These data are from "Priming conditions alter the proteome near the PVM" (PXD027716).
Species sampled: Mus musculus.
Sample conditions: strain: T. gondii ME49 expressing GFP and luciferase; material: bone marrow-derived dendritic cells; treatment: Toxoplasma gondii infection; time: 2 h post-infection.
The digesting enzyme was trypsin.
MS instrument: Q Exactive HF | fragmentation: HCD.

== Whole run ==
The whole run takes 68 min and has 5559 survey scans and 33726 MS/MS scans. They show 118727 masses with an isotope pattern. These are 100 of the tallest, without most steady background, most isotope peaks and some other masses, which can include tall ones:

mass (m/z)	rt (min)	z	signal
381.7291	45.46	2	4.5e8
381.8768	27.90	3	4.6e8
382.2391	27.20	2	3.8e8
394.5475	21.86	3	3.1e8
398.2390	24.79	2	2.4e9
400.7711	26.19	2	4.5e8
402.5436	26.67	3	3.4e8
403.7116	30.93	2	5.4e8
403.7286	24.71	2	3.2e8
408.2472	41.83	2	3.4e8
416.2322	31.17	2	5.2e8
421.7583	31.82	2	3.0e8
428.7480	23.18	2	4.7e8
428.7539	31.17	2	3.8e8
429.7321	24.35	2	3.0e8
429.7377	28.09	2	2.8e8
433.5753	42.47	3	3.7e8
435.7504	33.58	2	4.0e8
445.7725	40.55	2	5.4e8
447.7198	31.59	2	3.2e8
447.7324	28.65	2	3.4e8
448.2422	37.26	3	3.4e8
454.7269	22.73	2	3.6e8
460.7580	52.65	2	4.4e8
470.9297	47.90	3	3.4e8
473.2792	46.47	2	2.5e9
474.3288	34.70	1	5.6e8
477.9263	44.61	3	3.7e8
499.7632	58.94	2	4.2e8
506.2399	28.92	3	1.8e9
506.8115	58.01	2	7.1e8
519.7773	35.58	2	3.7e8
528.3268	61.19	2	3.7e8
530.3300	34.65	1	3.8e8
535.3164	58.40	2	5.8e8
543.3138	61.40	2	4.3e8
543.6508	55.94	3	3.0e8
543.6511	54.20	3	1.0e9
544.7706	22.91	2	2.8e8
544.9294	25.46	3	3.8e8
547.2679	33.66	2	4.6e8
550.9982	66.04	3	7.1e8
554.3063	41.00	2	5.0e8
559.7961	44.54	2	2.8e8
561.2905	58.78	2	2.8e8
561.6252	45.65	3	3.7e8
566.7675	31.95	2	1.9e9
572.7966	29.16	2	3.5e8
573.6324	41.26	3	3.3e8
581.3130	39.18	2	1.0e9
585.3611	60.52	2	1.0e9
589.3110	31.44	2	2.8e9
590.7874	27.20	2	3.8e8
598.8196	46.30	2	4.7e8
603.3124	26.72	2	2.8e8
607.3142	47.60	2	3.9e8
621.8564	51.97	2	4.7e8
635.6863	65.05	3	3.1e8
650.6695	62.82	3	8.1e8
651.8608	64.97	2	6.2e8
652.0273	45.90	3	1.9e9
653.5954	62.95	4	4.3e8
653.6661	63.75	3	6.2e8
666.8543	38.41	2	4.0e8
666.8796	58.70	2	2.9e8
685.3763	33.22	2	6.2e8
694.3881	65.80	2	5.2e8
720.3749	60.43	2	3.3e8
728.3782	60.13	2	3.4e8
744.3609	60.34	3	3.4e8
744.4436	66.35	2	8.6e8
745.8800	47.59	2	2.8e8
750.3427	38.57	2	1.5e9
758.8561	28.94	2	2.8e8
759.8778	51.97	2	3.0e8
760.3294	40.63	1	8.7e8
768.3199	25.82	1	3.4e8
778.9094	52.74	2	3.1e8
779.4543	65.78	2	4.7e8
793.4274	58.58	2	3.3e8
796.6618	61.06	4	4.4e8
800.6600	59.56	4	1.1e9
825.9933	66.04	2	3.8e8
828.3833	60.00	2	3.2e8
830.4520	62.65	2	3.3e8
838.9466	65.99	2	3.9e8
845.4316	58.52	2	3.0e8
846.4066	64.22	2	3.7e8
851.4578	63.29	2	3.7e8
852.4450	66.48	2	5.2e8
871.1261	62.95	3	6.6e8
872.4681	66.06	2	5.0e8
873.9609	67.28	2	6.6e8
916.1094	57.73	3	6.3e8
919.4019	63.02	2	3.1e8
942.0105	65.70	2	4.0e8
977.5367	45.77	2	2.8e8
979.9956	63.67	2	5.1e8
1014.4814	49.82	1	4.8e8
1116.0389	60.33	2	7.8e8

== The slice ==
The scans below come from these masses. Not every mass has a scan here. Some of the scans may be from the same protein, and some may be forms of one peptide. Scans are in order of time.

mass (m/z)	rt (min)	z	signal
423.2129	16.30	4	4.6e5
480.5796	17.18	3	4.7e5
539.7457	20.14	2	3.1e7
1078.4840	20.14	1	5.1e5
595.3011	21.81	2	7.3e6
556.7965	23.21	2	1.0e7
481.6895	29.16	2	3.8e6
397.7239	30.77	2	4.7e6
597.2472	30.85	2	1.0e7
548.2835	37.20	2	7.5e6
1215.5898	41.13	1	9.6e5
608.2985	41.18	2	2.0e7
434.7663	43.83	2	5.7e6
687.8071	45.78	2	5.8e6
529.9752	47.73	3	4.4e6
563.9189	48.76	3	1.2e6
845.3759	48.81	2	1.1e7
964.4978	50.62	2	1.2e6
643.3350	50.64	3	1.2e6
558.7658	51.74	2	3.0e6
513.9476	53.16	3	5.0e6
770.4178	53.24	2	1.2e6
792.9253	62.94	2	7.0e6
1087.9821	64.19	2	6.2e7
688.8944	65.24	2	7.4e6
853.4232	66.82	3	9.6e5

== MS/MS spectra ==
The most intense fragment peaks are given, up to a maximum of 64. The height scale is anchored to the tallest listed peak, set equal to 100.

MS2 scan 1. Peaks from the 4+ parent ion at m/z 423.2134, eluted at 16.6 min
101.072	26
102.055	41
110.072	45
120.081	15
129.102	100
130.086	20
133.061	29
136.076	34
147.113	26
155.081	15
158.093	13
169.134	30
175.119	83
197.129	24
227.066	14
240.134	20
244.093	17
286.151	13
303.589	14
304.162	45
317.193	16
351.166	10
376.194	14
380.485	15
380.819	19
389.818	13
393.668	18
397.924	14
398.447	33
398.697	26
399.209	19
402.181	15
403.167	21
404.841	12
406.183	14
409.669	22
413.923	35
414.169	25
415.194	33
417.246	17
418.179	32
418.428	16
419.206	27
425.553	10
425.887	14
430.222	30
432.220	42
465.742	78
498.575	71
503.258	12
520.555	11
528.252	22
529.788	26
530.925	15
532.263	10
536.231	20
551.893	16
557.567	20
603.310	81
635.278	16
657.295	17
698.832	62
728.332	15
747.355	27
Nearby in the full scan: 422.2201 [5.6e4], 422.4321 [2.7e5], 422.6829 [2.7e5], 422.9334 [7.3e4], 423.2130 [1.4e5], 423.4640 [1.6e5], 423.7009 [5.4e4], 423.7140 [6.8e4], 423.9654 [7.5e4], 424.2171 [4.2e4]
Likeliest peptide: VPPGERPTQAEESHR
Match probability: 99%
Assigned peaks: 175.119 (y1), 498.575 (y13+++), 698.832 (y12++), 110.072 (imm H), 102.055 (imm E), 398.447 (y14++++), 169.134 (a2), 747.355 (y13++), 101.072 (imm Q), 398.697 (y14++++ isotope), 197.129 (b2), 528.252 (y4), 399.209 (y3), 657.295 (y5), 728.332 (y6), 530.925 (y14+++), 158.093 (y1-NH3)

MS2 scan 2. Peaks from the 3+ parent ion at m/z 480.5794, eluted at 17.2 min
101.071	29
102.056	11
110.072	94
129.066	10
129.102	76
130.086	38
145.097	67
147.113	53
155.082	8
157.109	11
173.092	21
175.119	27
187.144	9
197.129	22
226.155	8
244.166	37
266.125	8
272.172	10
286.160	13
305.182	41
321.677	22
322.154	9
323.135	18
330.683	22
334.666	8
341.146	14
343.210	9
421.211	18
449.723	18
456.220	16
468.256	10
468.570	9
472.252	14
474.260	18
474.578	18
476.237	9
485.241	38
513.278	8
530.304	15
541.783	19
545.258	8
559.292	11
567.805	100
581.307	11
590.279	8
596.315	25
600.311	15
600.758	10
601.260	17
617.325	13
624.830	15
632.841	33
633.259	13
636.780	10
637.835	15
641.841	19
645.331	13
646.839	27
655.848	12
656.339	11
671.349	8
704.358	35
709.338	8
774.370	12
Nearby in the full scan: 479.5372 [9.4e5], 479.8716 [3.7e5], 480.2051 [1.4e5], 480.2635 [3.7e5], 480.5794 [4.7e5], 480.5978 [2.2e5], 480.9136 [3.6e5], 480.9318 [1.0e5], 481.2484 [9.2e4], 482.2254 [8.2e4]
Likeliest peptide: QGATLAGHSSSQAPK
Match probability: 99%
Assigned peaks: 110.072 (imm H), 129.102 (y1-H2O), 147.113 (y1), 485.241 (y10++), 130.086 (y1-NH3), 244.166 (y2), 704.358 (y7), 101.071 (a1), 541.783 (y11++), 474.578 (parent-H2O+++), 449.723 (y9++), 421.211 (y8++), 341.146 (b4-NH3), 617.325 (y6), 656.339 (y14++), 581.307 (b7-H2O), 476.237 (y10-H2O++), 266.125 (internal-AGH), 226.155 (y2-H2O), 590.279 (b13-NH3++)

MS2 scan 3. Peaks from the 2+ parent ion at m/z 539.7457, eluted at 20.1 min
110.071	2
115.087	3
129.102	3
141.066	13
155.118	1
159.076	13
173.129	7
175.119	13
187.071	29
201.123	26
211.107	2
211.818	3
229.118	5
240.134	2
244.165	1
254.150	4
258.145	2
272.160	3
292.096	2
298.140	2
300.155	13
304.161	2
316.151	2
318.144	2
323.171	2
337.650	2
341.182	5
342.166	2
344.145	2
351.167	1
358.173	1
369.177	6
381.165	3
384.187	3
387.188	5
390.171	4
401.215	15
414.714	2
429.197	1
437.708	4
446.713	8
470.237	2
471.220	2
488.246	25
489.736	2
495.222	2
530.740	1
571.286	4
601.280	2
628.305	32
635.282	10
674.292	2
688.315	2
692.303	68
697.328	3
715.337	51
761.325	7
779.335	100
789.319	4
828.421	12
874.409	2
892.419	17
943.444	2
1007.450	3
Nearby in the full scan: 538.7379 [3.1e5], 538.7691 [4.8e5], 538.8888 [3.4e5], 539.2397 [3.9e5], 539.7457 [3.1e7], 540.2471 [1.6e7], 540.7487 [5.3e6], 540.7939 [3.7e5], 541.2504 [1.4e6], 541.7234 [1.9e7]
Likeliest peptide: ADLSGM(+15.99)SPER
Match probability: 99%
Assigned peaks: 779.335 (y7), 692.303 (y6), 715.337 (y7-CH4SO), 628.305 (y6-CH4SO), 187.071 (b2), 201.123 (internal-LS), 488.246 (y4), 892.419 (y8), 401.215 (y3), 300.155 (b3), 159.076 (a2), 175.119 (y1), 828.421 (y8-CH4SO), 635.282 (y5), 446.713 (y8++), 173.129 (internal-LS-CO), 761.325 (y7-H2O), 369.177 (b4-H2O), 387.188 (b4), 229.118 (internal-DL), 437.708 (y8-H2O++), 390.171 (y7++), 571.286 (y5-CH4SO), 384.187 (y3-NH3), 272.160 (a3), 1007.450 (y9), 381.165 (y7-H2O++), 316.151 (internal-DLS), 495.222 (y9-H2O++), 470.237 (y4-H2O), 298.140 (internal-DLS-H2O), 292.096 (internal-SGM(+15.99)), 414.714 (y8-CH4SO++), 318.144 (y5++), 471.220 (y4-NH3), 674.292 (y6-H2O), 874.409 (y8-H2O), 943.444 (y9-CH4SO), 337.650 (y6-H2O++), 304.161 (y2), 258.145 (internal-LSG), 240.134 (internal-LSG-H2O), 358.173 (y7-CH4SO++), 530.740 (parent-H2O++)

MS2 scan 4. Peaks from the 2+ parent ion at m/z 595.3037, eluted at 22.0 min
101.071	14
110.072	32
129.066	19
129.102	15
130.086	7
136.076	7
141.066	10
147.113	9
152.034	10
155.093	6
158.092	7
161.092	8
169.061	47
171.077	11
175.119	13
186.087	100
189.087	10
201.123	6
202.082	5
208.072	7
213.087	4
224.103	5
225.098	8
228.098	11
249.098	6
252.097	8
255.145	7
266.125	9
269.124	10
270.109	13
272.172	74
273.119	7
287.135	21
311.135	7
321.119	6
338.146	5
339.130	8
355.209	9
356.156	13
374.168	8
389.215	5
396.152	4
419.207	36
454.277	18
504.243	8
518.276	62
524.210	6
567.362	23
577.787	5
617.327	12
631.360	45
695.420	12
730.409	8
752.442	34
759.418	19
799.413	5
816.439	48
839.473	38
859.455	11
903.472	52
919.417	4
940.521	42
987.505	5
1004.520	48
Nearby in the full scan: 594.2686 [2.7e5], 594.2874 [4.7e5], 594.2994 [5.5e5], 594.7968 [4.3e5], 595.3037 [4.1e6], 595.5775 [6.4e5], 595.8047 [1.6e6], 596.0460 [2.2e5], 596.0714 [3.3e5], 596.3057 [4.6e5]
Likeliest peptide: GQTSGQIVM(+15.99)PR
Match probability: 99%
Assigned peaks: 186.087 (b2), 272.172 (y2), 518.276 (y4), 903.472 (y8), 1004.520 (y9), 816.439 (y7), 169.061 (b2-NH3), 631.360 (y5), 940.521 (y9-CH4SO), 839.473 (y8-CH4SO), 419.207 (y3), 752.442 (y7-CH4SO), 567.362 (y5-CH4SO), 287.135 (b3), 759.418 (y6), 454.277 (y4-CH4SO), 101.071 (imm Q), 356.156 (b4-H2O), 175.119 (y1), 270.109 (b3-NH3), 695.420 (y6-CH4SO), 171.077 (internal-TS-H2O), 269.124 (b3-H2O), 189.087 (internal-TS), 355.209 (y3-CH4SO), 374.168 (b4), 161.092 (internal-TS-CO), 255.145 (y2-NH3), 158.092 (a2), 273.119 (internal-SGQ), 799.413 (y7-NH3)
Looks chimeric with: NSQEILDNQK, 2+, precursor 594.80. Ions: 147.113 (y1), 202.082 (b2), 389.215 (y3), 504.243 (y4), 617.327 (y5), 730.409 (y6), 859.455 (y7), 987.505 (y8)

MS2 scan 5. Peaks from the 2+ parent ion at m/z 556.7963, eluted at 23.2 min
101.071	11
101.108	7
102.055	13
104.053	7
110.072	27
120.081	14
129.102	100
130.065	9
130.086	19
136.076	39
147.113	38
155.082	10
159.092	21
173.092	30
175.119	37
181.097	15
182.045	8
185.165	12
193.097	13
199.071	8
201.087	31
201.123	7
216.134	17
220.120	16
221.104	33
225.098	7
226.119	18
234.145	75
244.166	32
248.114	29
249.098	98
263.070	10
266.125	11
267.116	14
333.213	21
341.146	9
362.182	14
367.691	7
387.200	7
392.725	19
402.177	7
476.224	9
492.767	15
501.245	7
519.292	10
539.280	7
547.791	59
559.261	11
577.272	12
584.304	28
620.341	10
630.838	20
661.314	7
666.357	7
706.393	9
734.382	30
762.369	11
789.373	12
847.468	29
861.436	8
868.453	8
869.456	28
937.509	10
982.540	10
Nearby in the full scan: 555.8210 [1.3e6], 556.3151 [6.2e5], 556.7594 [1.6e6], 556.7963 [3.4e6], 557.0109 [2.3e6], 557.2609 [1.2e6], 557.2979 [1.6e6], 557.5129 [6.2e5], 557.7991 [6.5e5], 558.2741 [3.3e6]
Likeliest peptide: QHINTWVSK
Match probability: 99%
Assigned peaks: 129.102 (y1-H2O), 249.098 (b2-NH3), 234.145 (y2), 547.791 (parent-H2O++), 147.113 (y1), 734.382 (y6), 847.468 (y7), 248.114 (b2-H2O), 110.072 (imm H), 159.092 (imm W), 333.213 (y3), 130.086 (y1-NH3), 216.134 (y2-H2O), 492.767 (y8++), 362.182 (b3-NH3), 577.272 (b5-NH3), 266.125 (b2), 762.369 (b6-H2O), 101.071 (a1), 620.341 (y5), 519.292 (y4), 476.224 (b4-NH3), 861.436 (b7-H2O), 387.200 (internal-TWV), 501.245 (internal-NTWV), 101.108 (imm K), 402.177 (internal-NTW)

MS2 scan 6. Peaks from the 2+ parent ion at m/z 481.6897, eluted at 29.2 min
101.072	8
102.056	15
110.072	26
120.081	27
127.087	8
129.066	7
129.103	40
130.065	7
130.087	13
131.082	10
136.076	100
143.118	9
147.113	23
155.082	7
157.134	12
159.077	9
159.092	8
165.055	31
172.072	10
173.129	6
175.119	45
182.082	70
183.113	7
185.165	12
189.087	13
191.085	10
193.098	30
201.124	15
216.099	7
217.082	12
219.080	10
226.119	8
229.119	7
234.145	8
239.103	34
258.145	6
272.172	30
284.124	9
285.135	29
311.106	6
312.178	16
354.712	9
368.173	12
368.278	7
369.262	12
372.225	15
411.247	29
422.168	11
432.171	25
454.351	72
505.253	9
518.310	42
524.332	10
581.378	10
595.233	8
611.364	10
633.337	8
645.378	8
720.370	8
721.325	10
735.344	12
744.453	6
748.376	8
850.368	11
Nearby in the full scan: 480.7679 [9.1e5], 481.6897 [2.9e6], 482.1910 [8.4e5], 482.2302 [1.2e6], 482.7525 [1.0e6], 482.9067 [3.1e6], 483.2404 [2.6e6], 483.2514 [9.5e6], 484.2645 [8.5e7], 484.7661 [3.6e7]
Likeliest peptide: no reliable match

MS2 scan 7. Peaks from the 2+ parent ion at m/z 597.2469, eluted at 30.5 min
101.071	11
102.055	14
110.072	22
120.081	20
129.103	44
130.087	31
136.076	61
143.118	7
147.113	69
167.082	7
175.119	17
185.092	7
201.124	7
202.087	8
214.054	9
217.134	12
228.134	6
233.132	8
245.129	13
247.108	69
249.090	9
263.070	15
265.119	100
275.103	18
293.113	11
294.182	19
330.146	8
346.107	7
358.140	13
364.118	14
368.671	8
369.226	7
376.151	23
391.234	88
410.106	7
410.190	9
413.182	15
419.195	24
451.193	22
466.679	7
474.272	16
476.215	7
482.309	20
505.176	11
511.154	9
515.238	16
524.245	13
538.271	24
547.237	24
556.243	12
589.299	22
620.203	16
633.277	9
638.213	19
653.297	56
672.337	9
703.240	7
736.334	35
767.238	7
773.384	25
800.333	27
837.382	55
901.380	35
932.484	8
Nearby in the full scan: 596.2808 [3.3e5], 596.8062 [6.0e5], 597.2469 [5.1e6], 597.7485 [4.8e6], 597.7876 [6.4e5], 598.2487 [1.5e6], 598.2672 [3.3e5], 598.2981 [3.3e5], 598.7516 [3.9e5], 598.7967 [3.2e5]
Likeliest peptide: EYTM(+15.99)DM(+15.99)PFK
Match probability: 99%
Assigned peaks: 265.119 (a2), 391.234 (y3), 147.113 (y1), 136.076 (imm Y), 653.297 (y5), 837.382 (y7-CH4SO), 129.103 (y1-H2O), 901.380 (y7), 736.334 (y6-CH4SO), 130.087 (y1-NH3), 800.333 (y6), 538.271 (y4), 419.195 (y7-CH4SO++), 376.151 (b3-H2O), 589.299 (y5-CH4SO), 451.193 (y7++), 120.081 (imm F), 638.213 (b5-H2O), 294.182 (y2), 275.103 (b2-H2O), 474.272 (y4-CH4SO), 263.070 (internal-M(+15.99)D), 364.118 (internal-TM(+15.99)D), 102.055 (a1), 245.129 (internal-PF), 217.134 (internal-PF-CO), 293.113 (b2), 511.154 (internal-TM(+15.99)DM(+15.99)), 249.090 (internal-TM(+15.99)), 346.107 (internal-TM(+15.99)D-H2O), 410.106 (internal-M(+15.99)DM(+15.99))

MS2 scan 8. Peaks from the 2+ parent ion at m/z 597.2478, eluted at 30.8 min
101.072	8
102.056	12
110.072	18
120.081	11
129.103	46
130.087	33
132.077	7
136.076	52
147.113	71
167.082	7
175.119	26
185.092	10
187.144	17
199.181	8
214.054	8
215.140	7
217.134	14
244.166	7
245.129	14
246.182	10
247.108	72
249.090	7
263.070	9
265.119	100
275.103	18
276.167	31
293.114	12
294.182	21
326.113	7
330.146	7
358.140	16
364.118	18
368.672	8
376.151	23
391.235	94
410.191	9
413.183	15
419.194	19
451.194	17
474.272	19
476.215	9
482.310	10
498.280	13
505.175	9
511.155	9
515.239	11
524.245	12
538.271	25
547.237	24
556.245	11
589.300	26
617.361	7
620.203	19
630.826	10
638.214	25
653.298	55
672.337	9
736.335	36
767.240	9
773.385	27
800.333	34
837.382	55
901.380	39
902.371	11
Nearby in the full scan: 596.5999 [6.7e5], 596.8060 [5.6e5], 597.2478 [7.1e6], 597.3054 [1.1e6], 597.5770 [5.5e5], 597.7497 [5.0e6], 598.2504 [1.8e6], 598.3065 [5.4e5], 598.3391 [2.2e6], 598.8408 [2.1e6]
The same precursor as scan 7 and at about the same time. Shared peaks include scan 7's y1, y2, y3, y4, y5, y6, y7 and y7++.
Likeliest peptide: EYTM(+15.99)DM(+15.99)PFK
Match probability: 99%
Assigned peaks: 265.119 (a2), 391.235 (y3), 147.113 (y1), 653.298 (y5), 837.382 (y7-CH4SO), 136.076 (imm Y), 129.103 (y1-H2O), 901.380 (y7), 736.335 (y6-CH4SO), 800.333 (y6), 130.087 (y1-NH3), 589.300 (y5-CH4SO), 638.214 (b5-H2O), 538.271 (y4), 376.151 (b3-H2O), 294.182 (y2), 474.272 (y4-CH4SO), 419.194 (y7-CH4SO++), 364.118 (internal-TM(+15.99)D), 275.103 (b2-H2O), 451.194 (y7++), 217.134 (internal-PF-CO), 245.129 (internal-PF), 293.114 (b2), 102.056 (a1), 120.081 (imm F), 263.070 (internal-M(+15.99)D), 511.155 (internal-TM(+15.99)DM(+15.99)), 249.090 (internal-TM(+15.99))

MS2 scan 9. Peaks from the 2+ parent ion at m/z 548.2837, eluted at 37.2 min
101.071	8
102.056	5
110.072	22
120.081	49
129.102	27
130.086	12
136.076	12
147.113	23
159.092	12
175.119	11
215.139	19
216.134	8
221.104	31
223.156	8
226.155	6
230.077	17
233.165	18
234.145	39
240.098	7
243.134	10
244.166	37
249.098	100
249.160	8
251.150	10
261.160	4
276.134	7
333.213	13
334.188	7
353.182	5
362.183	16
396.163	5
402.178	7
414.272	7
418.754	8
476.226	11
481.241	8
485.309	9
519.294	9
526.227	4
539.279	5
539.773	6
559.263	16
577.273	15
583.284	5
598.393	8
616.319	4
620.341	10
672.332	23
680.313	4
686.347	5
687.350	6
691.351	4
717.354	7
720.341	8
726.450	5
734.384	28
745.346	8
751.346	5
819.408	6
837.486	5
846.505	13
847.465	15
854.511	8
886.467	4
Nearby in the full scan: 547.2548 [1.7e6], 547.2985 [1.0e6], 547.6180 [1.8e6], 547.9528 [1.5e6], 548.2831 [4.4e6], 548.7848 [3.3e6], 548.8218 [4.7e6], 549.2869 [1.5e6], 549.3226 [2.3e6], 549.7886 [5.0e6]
Relative to scan 5, this peptide measures about 17.03 Da lighter. Recurring here: scan 5's y1, y2, y3, y4, y5, y6 and y7. Moved by the same mass: that scan's b2 to 249.098.
Likeliest peptide: (-17.03)-QHINTWVSK
Match probability: 99%
Assigned peaks: 249.098 (b2), 234.145 (y2), 221.104 (a2), 734.384 (y6), 129.102 (y1-H2O), 147.113 (y1), 110.072 (imm H), 362.183 (b3), 559.263 (b5-H2O), 847.465 (y7), 577.273 (b5), 333.213 (y3), 130.086 (y1-NH3), 159.092 (imm W), 476.226 (b4), 620.341 (y5), 251.150 (internal-HI), 519.294 (y4), 101.071 (imm Q), 223.156 (internal-HI-CO), 745.346 (b6-H2O), 216.134 (y2-H2O), 334.188 (a3), 717.354 (y6-NH3), 402.178 (internal-NTW), 539.773 (parent-NH3++), 539.279 (parent-H2O++)
Looks chimeric with: LEQQLAGIPK, 2+, precursor 548.82. Ions: 243.134 (b2), 244.166 (y2), 414.272 (y4), 485.309 (y5), 598.393 (y6), 726.450 (y7), 854.511 (y8)

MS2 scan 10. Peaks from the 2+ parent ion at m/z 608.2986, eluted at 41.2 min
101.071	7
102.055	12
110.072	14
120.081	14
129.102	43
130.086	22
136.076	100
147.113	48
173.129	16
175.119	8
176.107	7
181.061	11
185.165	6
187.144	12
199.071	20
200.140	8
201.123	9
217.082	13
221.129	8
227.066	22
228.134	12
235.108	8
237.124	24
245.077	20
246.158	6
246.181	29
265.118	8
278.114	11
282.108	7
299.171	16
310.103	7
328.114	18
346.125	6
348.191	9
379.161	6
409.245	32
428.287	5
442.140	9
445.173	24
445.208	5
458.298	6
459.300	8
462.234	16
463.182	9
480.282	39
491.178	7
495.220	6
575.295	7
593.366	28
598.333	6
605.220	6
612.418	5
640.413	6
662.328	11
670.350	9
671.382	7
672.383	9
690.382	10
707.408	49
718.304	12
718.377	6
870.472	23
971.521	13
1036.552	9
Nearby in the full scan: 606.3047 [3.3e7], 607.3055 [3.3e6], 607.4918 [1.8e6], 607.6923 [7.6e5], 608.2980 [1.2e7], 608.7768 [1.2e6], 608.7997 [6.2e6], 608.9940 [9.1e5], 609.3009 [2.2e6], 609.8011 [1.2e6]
Likeliest peptide: EDTYNLAYVK
Match probability: 99%
Assigned peaks: 136.076 (imm Y), 707.408 (y6), 147.113 (y1), 129.102 (y1-H2O), 480.282 (y4), 409.245 (y3), 246.181 (y2), 593.366 (y5), 237.124 (internal-TY-CO), 870.472 (y7), 227.066 (b2-H2O), 130.086 (y1-NH3), 245.077 (b2), 328.114 (b3-H2O), 299.171 (internal-NLA), 462.234 (internal-YNLA), 217.082 (a2), 971.521 (y8), 228.134 (internal-NL), 102.055 (a1), 718.304 (b6-H2O), 278.114 (internal-YN), 690.382 (y6-NH3), 348.191 (internal-LAY), 200.140 (internal-NL-CO), 265.118 (internal-TY), 235.108 (internal-AY), 491.178 (b4-H2O), 346.125 (b3), 379.161 (internal-TYN), 605.220 (b5-H2O)

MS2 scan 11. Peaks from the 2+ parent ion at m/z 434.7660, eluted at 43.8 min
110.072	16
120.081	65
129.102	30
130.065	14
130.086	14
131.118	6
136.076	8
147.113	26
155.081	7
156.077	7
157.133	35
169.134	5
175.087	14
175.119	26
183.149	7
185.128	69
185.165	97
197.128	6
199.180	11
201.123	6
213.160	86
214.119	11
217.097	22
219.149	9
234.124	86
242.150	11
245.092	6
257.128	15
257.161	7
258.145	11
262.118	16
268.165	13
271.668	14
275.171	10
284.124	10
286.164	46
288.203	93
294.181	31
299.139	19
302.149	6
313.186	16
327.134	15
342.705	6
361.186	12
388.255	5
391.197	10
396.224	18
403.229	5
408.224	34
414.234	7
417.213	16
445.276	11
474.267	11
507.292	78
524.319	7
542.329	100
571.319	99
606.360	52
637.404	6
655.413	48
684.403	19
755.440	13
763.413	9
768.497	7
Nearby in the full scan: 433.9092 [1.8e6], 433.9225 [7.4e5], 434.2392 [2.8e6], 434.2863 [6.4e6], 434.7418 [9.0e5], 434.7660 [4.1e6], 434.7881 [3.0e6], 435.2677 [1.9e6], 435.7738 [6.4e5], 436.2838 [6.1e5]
Likeliest peptide: LALPADIR
Match probability: 99%
Assigned peaks: 571.319 (y5), 288.203 (y2), 185.128 (b2), 286.164 (y5++), 157.133 (a2), 175.119 (y1), 684.403 (y6), 755.440 (y7), 474.267 (y4), 284.124 (internal-PAD), 342.705 (y6++), 403.229 (y3)
Looks chimeric with: VLLPGLQK, 2+, precursor 434.29. Ions: 147.113 (y1), 213.160 (b2), 275.171 (y2), 388.255 (y3), 445.276 (y4), 542.329 (y5), 655.413 (y6), 768.497 (y7)

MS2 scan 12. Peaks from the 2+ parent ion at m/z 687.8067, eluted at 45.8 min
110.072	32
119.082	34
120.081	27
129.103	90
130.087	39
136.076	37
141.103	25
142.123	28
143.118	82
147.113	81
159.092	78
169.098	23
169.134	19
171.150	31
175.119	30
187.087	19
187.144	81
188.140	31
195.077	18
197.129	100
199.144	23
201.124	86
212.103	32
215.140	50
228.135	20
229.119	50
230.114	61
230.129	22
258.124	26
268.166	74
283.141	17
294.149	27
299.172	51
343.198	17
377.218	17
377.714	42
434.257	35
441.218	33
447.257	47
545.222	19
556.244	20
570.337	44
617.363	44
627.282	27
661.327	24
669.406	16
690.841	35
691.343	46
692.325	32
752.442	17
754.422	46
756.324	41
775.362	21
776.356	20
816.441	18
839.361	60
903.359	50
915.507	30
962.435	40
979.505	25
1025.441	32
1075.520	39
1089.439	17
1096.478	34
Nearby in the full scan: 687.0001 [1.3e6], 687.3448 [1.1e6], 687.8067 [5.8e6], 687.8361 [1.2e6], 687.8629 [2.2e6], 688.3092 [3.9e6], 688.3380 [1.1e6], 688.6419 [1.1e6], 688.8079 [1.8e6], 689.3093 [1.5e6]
Likeliest peptide: LTAWM(+15.99)EADFM(+15.99)K
Match probability: 99%
Assigned peaks: 197.129 (b2-H2O), 129.103 (y1-H2O), 147.113 (y1), 187.144 (a2), 159.092 (imm W), 268.166 (b3-H2O), 839.361 (y7-CH4SO), 215.140 (b2), 903.359 (y7), 756.324 (y6), 130.087 (y1-NH3), 1096.478 (y9-CH4SO), 441.218 (y3), 1025.441 (y8-CH4SO), 692.325 (y6-CH4SO), 627.282 (y5), 120.081 (imm F), 294.149 (y2), 556.244 (y4), 545.222 (y8++), 377.218 (y3-CH4SO), 1089.439 (y8)

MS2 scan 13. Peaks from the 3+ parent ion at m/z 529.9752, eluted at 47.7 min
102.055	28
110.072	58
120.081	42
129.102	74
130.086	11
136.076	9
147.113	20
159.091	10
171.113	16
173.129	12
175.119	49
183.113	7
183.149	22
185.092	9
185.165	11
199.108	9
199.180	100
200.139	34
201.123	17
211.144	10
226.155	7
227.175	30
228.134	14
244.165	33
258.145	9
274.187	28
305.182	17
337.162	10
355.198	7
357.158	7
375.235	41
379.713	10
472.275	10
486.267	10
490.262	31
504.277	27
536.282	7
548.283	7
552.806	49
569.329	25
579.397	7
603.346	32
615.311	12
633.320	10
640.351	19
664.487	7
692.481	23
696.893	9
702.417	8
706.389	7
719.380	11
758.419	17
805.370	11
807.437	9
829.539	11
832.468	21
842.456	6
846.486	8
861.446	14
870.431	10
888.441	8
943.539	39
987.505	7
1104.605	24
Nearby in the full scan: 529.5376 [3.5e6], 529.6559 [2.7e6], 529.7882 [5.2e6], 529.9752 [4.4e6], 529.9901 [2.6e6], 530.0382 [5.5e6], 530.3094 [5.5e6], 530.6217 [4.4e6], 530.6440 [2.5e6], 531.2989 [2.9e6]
Likeliest peptide: LISGLPSLTHPVEPK
Match probability: 99%
Assigned peaks: 199.180 (a2), 129.102 (y1-H2O), 110.072 (imm H), 552.806 (y10++), 244.165 (y2), 227.175 (b2), 102.055 (imm E), 504.277 (y9++), 569.329 (y5), 1104.605 (y10), 147.113 (y1), 130.086 (y1-NH3), 472.275 (y4), 807.437 (y7), 258.145 (internal-ISG), 536.282 (internal-PSLTH), 706.389 (y6), 355.198 (y3-H2O), 226.155 (y2-H2O)

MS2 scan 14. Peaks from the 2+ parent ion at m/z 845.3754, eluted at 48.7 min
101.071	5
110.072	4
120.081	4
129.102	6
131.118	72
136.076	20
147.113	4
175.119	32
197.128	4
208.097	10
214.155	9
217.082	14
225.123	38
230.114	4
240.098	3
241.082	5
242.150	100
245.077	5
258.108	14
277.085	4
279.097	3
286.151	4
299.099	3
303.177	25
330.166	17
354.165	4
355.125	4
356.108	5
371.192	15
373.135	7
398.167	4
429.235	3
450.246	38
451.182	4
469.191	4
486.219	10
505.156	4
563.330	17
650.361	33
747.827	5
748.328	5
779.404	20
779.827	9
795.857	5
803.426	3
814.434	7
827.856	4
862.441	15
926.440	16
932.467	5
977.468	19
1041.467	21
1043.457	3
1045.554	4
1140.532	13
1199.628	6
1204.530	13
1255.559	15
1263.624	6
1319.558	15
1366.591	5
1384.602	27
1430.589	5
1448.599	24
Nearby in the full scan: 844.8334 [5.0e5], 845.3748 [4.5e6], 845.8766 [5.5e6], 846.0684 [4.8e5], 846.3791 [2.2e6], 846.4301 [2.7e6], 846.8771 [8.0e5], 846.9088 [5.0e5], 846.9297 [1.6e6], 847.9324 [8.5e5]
Likeliest peptide: LQEDYDM(+15.99)ESLFQR
Match probability: 99%
Assigned peaks: 242.150 (b2), 225.123 (b2-NH3), 450.246 (y3), 650.361 (y5), 175.119 (y1), 1384.602 (y11-CH4SO), 303.177 (y2), 1448.599 (y11), 1041.467 (y8), 136.076 (imm Y), 779.404 (y6), 977.468 (y8-CH4SO), 330.166 (internal-ESL), 563.330 (y4), 926.440 (y7), 1255.559 (y10-CH4SO), 371.192 (b3), 1319.558 (y10), 862.441 (y7-CH4SO), 217.082 (internal-ES), 258.108 (internal-QE), 1140.532 (y9-CH4SO), 1204.530 (y9), 486.219 (b4), 779.827 (y12-H2O++), 214.155 (a2), 373.135 (internal-QED), 245.077 (internal-ED), 101.071 (imm Q), 1430.589 (y11-H2O), 120.081 (imm F), 354.165 (b3-NH3), 286.151 (y2-NH3), 230.114 (internal-QE-CO), 355.125 (internal-QED-H2O), 277.085 (internal-M(+15.99)E), 469.191 (b4-NH3), 279.097 (internal-DY), 240.098 (internal-QE-H2O)

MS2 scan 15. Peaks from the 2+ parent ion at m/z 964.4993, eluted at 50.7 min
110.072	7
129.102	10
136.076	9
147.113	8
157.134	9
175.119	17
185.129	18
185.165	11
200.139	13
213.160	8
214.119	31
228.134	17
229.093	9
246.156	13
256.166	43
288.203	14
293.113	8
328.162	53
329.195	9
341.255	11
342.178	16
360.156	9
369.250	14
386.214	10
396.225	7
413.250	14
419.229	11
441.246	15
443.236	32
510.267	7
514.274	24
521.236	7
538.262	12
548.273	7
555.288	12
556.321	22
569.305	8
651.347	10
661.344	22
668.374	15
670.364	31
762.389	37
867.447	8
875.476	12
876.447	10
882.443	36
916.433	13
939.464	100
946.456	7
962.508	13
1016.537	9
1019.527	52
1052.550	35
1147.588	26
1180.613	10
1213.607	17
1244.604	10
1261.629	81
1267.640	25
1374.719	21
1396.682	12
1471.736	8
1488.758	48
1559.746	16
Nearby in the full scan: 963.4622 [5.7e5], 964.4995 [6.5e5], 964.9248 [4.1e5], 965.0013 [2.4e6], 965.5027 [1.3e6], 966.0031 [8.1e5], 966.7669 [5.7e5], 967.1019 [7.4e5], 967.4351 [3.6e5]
Likeliest peptide: ALAIYESQLGPDNPNVAR
Match probability: 99%
Assigned peaks: 939.464 (y9), 256.166 (b3), 882.443 (y8), 1052.550 (y10), 670.364 (y6), 1267.640 (y12), 556.321 (y5), 185.129 (b2), 175.119 (y1), 1559.746 (y14), 369.250 (b4), 246.156 (y2), 1396.682 (y13), 341.255 (a4), 876.447 (b8), 1180.613 (y11), 157.134 (a2), 136.076 (imm Y), 396.225 (internal-QLGP)

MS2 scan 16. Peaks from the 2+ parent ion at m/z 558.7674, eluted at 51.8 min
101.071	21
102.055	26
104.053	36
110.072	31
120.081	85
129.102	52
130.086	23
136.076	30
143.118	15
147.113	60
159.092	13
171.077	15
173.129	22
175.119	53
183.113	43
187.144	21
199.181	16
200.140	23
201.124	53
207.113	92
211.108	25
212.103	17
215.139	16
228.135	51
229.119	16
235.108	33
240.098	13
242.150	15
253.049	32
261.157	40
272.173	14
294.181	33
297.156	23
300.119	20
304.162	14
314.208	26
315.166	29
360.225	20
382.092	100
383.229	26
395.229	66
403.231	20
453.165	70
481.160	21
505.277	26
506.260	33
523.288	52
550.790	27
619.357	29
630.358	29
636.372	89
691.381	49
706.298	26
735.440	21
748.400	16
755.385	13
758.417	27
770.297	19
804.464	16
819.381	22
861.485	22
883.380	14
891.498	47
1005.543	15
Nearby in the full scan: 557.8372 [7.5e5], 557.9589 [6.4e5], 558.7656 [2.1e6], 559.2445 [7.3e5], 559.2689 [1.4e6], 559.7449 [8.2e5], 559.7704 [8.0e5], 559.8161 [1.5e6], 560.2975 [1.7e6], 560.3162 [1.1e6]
Likeliest peptide: TC(+47.98)EVLQTFK
Match probability: 90%
Assigned peaks: 382.092 (b3), 636.372 (y5), 120.081 (imm F), 453.165 (a4), 395.229 (y3), 147.113 (y1), 129.102 (y1-H2O), 523.288 (y4), 506.260 (y4-NH3), 294.181 (y2), 253.049 (b2), 505.277 (y4-H2O), 102.055 (imm E), 130.086 (y1-NH3), 735.440 (y6), 481.160 (b4), 101.071 (imm Q)

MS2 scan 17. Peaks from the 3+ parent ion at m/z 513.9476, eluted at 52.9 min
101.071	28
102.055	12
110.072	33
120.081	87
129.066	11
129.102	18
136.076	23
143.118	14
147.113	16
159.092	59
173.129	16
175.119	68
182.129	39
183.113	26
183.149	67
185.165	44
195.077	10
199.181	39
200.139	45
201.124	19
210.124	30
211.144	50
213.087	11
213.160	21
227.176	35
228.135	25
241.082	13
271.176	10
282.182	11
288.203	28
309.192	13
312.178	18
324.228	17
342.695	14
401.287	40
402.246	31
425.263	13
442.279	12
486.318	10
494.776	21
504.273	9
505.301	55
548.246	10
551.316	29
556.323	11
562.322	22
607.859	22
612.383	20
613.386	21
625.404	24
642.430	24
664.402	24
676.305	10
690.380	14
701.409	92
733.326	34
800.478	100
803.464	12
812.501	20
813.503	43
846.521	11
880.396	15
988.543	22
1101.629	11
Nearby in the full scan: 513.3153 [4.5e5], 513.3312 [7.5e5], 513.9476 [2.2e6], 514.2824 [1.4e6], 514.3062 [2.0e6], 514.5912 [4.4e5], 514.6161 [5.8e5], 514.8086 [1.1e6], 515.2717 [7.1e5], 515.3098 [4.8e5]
Likeliest peptide: EEGIHQGFQLLLR
Match probability: 99%
Assigned peaks: 120.081 (imm F), 175.119 (y1), 401.287 (y3), 733.326 (b7-H2O), 110.072 (imm H), 101.071 (imm Q), 288.203 (y2), 625.404 (y5-NH3), 642.430 (y5), 880.396 (b8-H2O), 241.082 (b2-H2O), 102.055 (a1), 846.521 (y7), 556.323 (y9++), 271.176 (y2-NH3), 676.305 (b6-H2O), 548.246 (b5-H2O)

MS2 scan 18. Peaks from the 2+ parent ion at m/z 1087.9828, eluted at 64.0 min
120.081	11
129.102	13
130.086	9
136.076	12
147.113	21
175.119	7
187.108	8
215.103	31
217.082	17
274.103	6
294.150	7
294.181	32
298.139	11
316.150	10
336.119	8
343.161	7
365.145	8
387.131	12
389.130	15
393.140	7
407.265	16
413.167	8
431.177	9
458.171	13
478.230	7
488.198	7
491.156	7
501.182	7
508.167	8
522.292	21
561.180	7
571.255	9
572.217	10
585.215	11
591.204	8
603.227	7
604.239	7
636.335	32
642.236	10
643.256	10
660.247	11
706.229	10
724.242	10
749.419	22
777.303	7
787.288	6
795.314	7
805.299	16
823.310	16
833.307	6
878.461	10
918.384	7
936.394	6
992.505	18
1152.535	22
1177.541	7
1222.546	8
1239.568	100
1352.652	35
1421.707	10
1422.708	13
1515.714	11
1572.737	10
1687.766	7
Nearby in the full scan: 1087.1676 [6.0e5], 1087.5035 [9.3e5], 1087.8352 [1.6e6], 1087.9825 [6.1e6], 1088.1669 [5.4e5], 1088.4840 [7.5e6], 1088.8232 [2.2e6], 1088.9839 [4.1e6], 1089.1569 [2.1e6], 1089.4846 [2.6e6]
Likeliest peptide: no confident match

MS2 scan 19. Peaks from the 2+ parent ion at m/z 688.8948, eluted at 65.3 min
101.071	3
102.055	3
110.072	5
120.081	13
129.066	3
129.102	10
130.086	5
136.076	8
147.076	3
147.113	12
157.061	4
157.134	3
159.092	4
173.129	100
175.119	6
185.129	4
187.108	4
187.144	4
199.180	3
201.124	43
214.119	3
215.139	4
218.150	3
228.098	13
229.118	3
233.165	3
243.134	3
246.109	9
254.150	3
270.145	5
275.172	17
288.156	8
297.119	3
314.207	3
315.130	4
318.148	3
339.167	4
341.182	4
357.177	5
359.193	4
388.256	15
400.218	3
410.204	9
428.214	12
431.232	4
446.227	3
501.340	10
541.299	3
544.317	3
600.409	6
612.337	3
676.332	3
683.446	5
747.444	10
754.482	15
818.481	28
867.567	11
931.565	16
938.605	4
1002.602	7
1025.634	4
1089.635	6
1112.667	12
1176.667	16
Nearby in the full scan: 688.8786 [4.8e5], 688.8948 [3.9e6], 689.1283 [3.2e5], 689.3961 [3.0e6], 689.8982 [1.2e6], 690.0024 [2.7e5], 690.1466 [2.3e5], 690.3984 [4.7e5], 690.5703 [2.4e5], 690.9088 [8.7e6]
Likeliest peptide: SISSALAM(+15.99)VLLGAK
Match probability: 95%
Assigned peaks: 173.129 (a2), 201.124 (b2), 818.481 (y8), 275.172 (y3), 1176.667 (y12), 931.565 (y9), 388.256 (y4), 754.482 (y8-CH4SO), 228.098 (internal-SSA-H2O), 1112.667 (y12-CH4SO), 147.113 (y1), 428.214 (b5-H2O), 867.567 (y9-CH4SO), 747.444 (y7), 129.102 (y1-H2O), 501.340 (y5), 246.109 (internal-SSA), 288.156 (b3), 1002.602 (y10), 600.409 (y6), 1089.635 (y11), 270.145 (b3-H2O), 683.446 (y7-CH4SO), 130.086 (y1-NH3), 357.177 (b4-H2O), 1025.634 (y11-CH4SO), 938.605 (y10-CH4SO), 359.193 (internal-ISSA), 185.129 (internal-AL), 431.232 (internal-LAM(+15.99)V), 157.134 (internal-AL-CO), 101.071 (internal-GA-CO), 218.150 (y2), 541.299 (b6-H2O), 446.227 (b5), 318.148 (internal-AM(+15.99)V), 129.066 (internal-GA), 612.337 (b7-H2O)

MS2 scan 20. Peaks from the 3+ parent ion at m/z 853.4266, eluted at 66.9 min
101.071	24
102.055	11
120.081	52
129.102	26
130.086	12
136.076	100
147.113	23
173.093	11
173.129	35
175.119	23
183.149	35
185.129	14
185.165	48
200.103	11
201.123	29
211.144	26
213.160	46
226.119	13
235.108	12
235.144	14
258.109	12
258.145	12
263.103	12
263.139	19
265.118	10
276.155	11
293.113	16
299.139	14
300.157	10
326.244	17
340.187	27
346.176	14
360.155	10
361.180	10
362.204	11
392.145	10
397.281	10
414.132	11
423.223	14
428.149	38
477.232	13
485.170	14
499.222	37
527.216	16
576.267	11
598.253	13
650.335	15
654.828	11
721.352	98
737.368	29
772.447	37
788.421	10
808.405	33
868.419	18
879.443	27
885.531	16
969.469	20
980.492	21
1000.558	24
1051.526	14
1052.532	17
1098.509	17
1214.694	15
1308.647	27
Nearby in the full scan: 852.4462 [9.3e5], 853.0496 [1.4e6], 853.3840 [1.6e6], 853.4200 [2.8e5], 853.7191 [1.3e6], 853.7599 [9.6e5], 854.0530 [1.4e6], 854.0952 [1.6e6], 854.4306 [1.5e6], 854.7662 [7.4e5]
Likeliest peptide: no reliable match

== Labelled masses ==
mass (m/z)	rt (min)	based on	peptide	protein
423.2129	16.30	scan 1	VPPGERPTQAEESHR	Akna
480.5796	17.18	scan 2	QGATLAGHSSSQAPK	Akna
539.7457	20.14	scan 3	ADLSGM(+15.99)SPER	Serpinb9
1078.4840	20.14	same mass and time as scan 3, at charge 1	ADLSGM(+15.99)SPER	Serpinb9
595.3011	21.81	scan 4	GQTSGQIVM(+15.99)PR	Itpa
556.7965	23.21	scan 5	QHINTWVSK	Serpinb9
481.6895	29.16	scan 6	unassigned	-
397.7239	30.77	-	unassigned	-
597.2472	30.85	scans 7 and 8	EYTM(+15.99)DM(+15.99)PFK	Serpinb9
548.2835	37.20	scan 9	(-17.03)-QHINTWVSK	Serpinb9
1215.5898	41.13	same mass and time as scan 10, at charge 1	EDTYNLAYVK	Serpinb9
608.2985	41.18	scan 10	EDTYNLAYVK	Serpinb9
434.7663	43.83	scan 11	LALPADIR	Naa25
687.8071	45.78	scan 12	LTAWM(+15.99)EADFM(+15.99)K	Serpinb9
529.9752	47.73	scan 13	LISGLPSLTHPVEPK	Naa25
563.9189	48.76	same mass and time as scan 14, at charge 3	LQEDYDM(+15.99)ESLFQR	Serpinb9
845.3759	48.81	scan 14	LQEDYDM(+15.99)ESLFQR	Serpinb9
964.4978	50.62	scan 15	ALAIYESQLGPDNPNVAR	Klc4
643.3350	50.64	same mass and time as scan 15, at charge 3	ALAIYESQLGPDNPNVAR	Klc4
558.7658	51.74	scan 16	TC(+47.98)EVLQTFK	Serpinb9
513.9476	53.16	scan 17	EEGIHQGFQLLLR	Serpinb9
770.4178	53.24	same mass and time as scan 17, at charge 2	EEGIHQGFQLLLR	Serpinb9
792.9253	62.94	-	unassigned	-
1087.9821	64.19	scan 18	unassigned	-
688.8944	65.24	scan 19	SISSALAM(+15.99)VLLGAK	Serpinb9
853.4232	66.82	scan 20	unassigned	-

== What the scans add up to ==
- Scans 1 and 2: 2 peptides of Microtubule organization protein AKNA (Akna, Q80VW7). These scans cover residues 320-334 and 796-810 of its 1404 residues.
- Scans 3, 5, 7, 8, 9, 10, 12, 14, 16, 17 and 19: 9 peptides of Leukocyte elastase inhibitor (Serpinb9, O08797). These scans cover residues 34-47, 63-75, 97-105, 130-138, 178-186, 201-210, 251-261, 274-286 and 298-307 of its 374 residues.
- Scans 11 and 13: 2 peptides of N-alpha-acetyltransferase 25, NatB auxiliary subunit (Naa25, Q8BWZ3). These scans cover residues 402-409 and 696-710 of its 972 residues.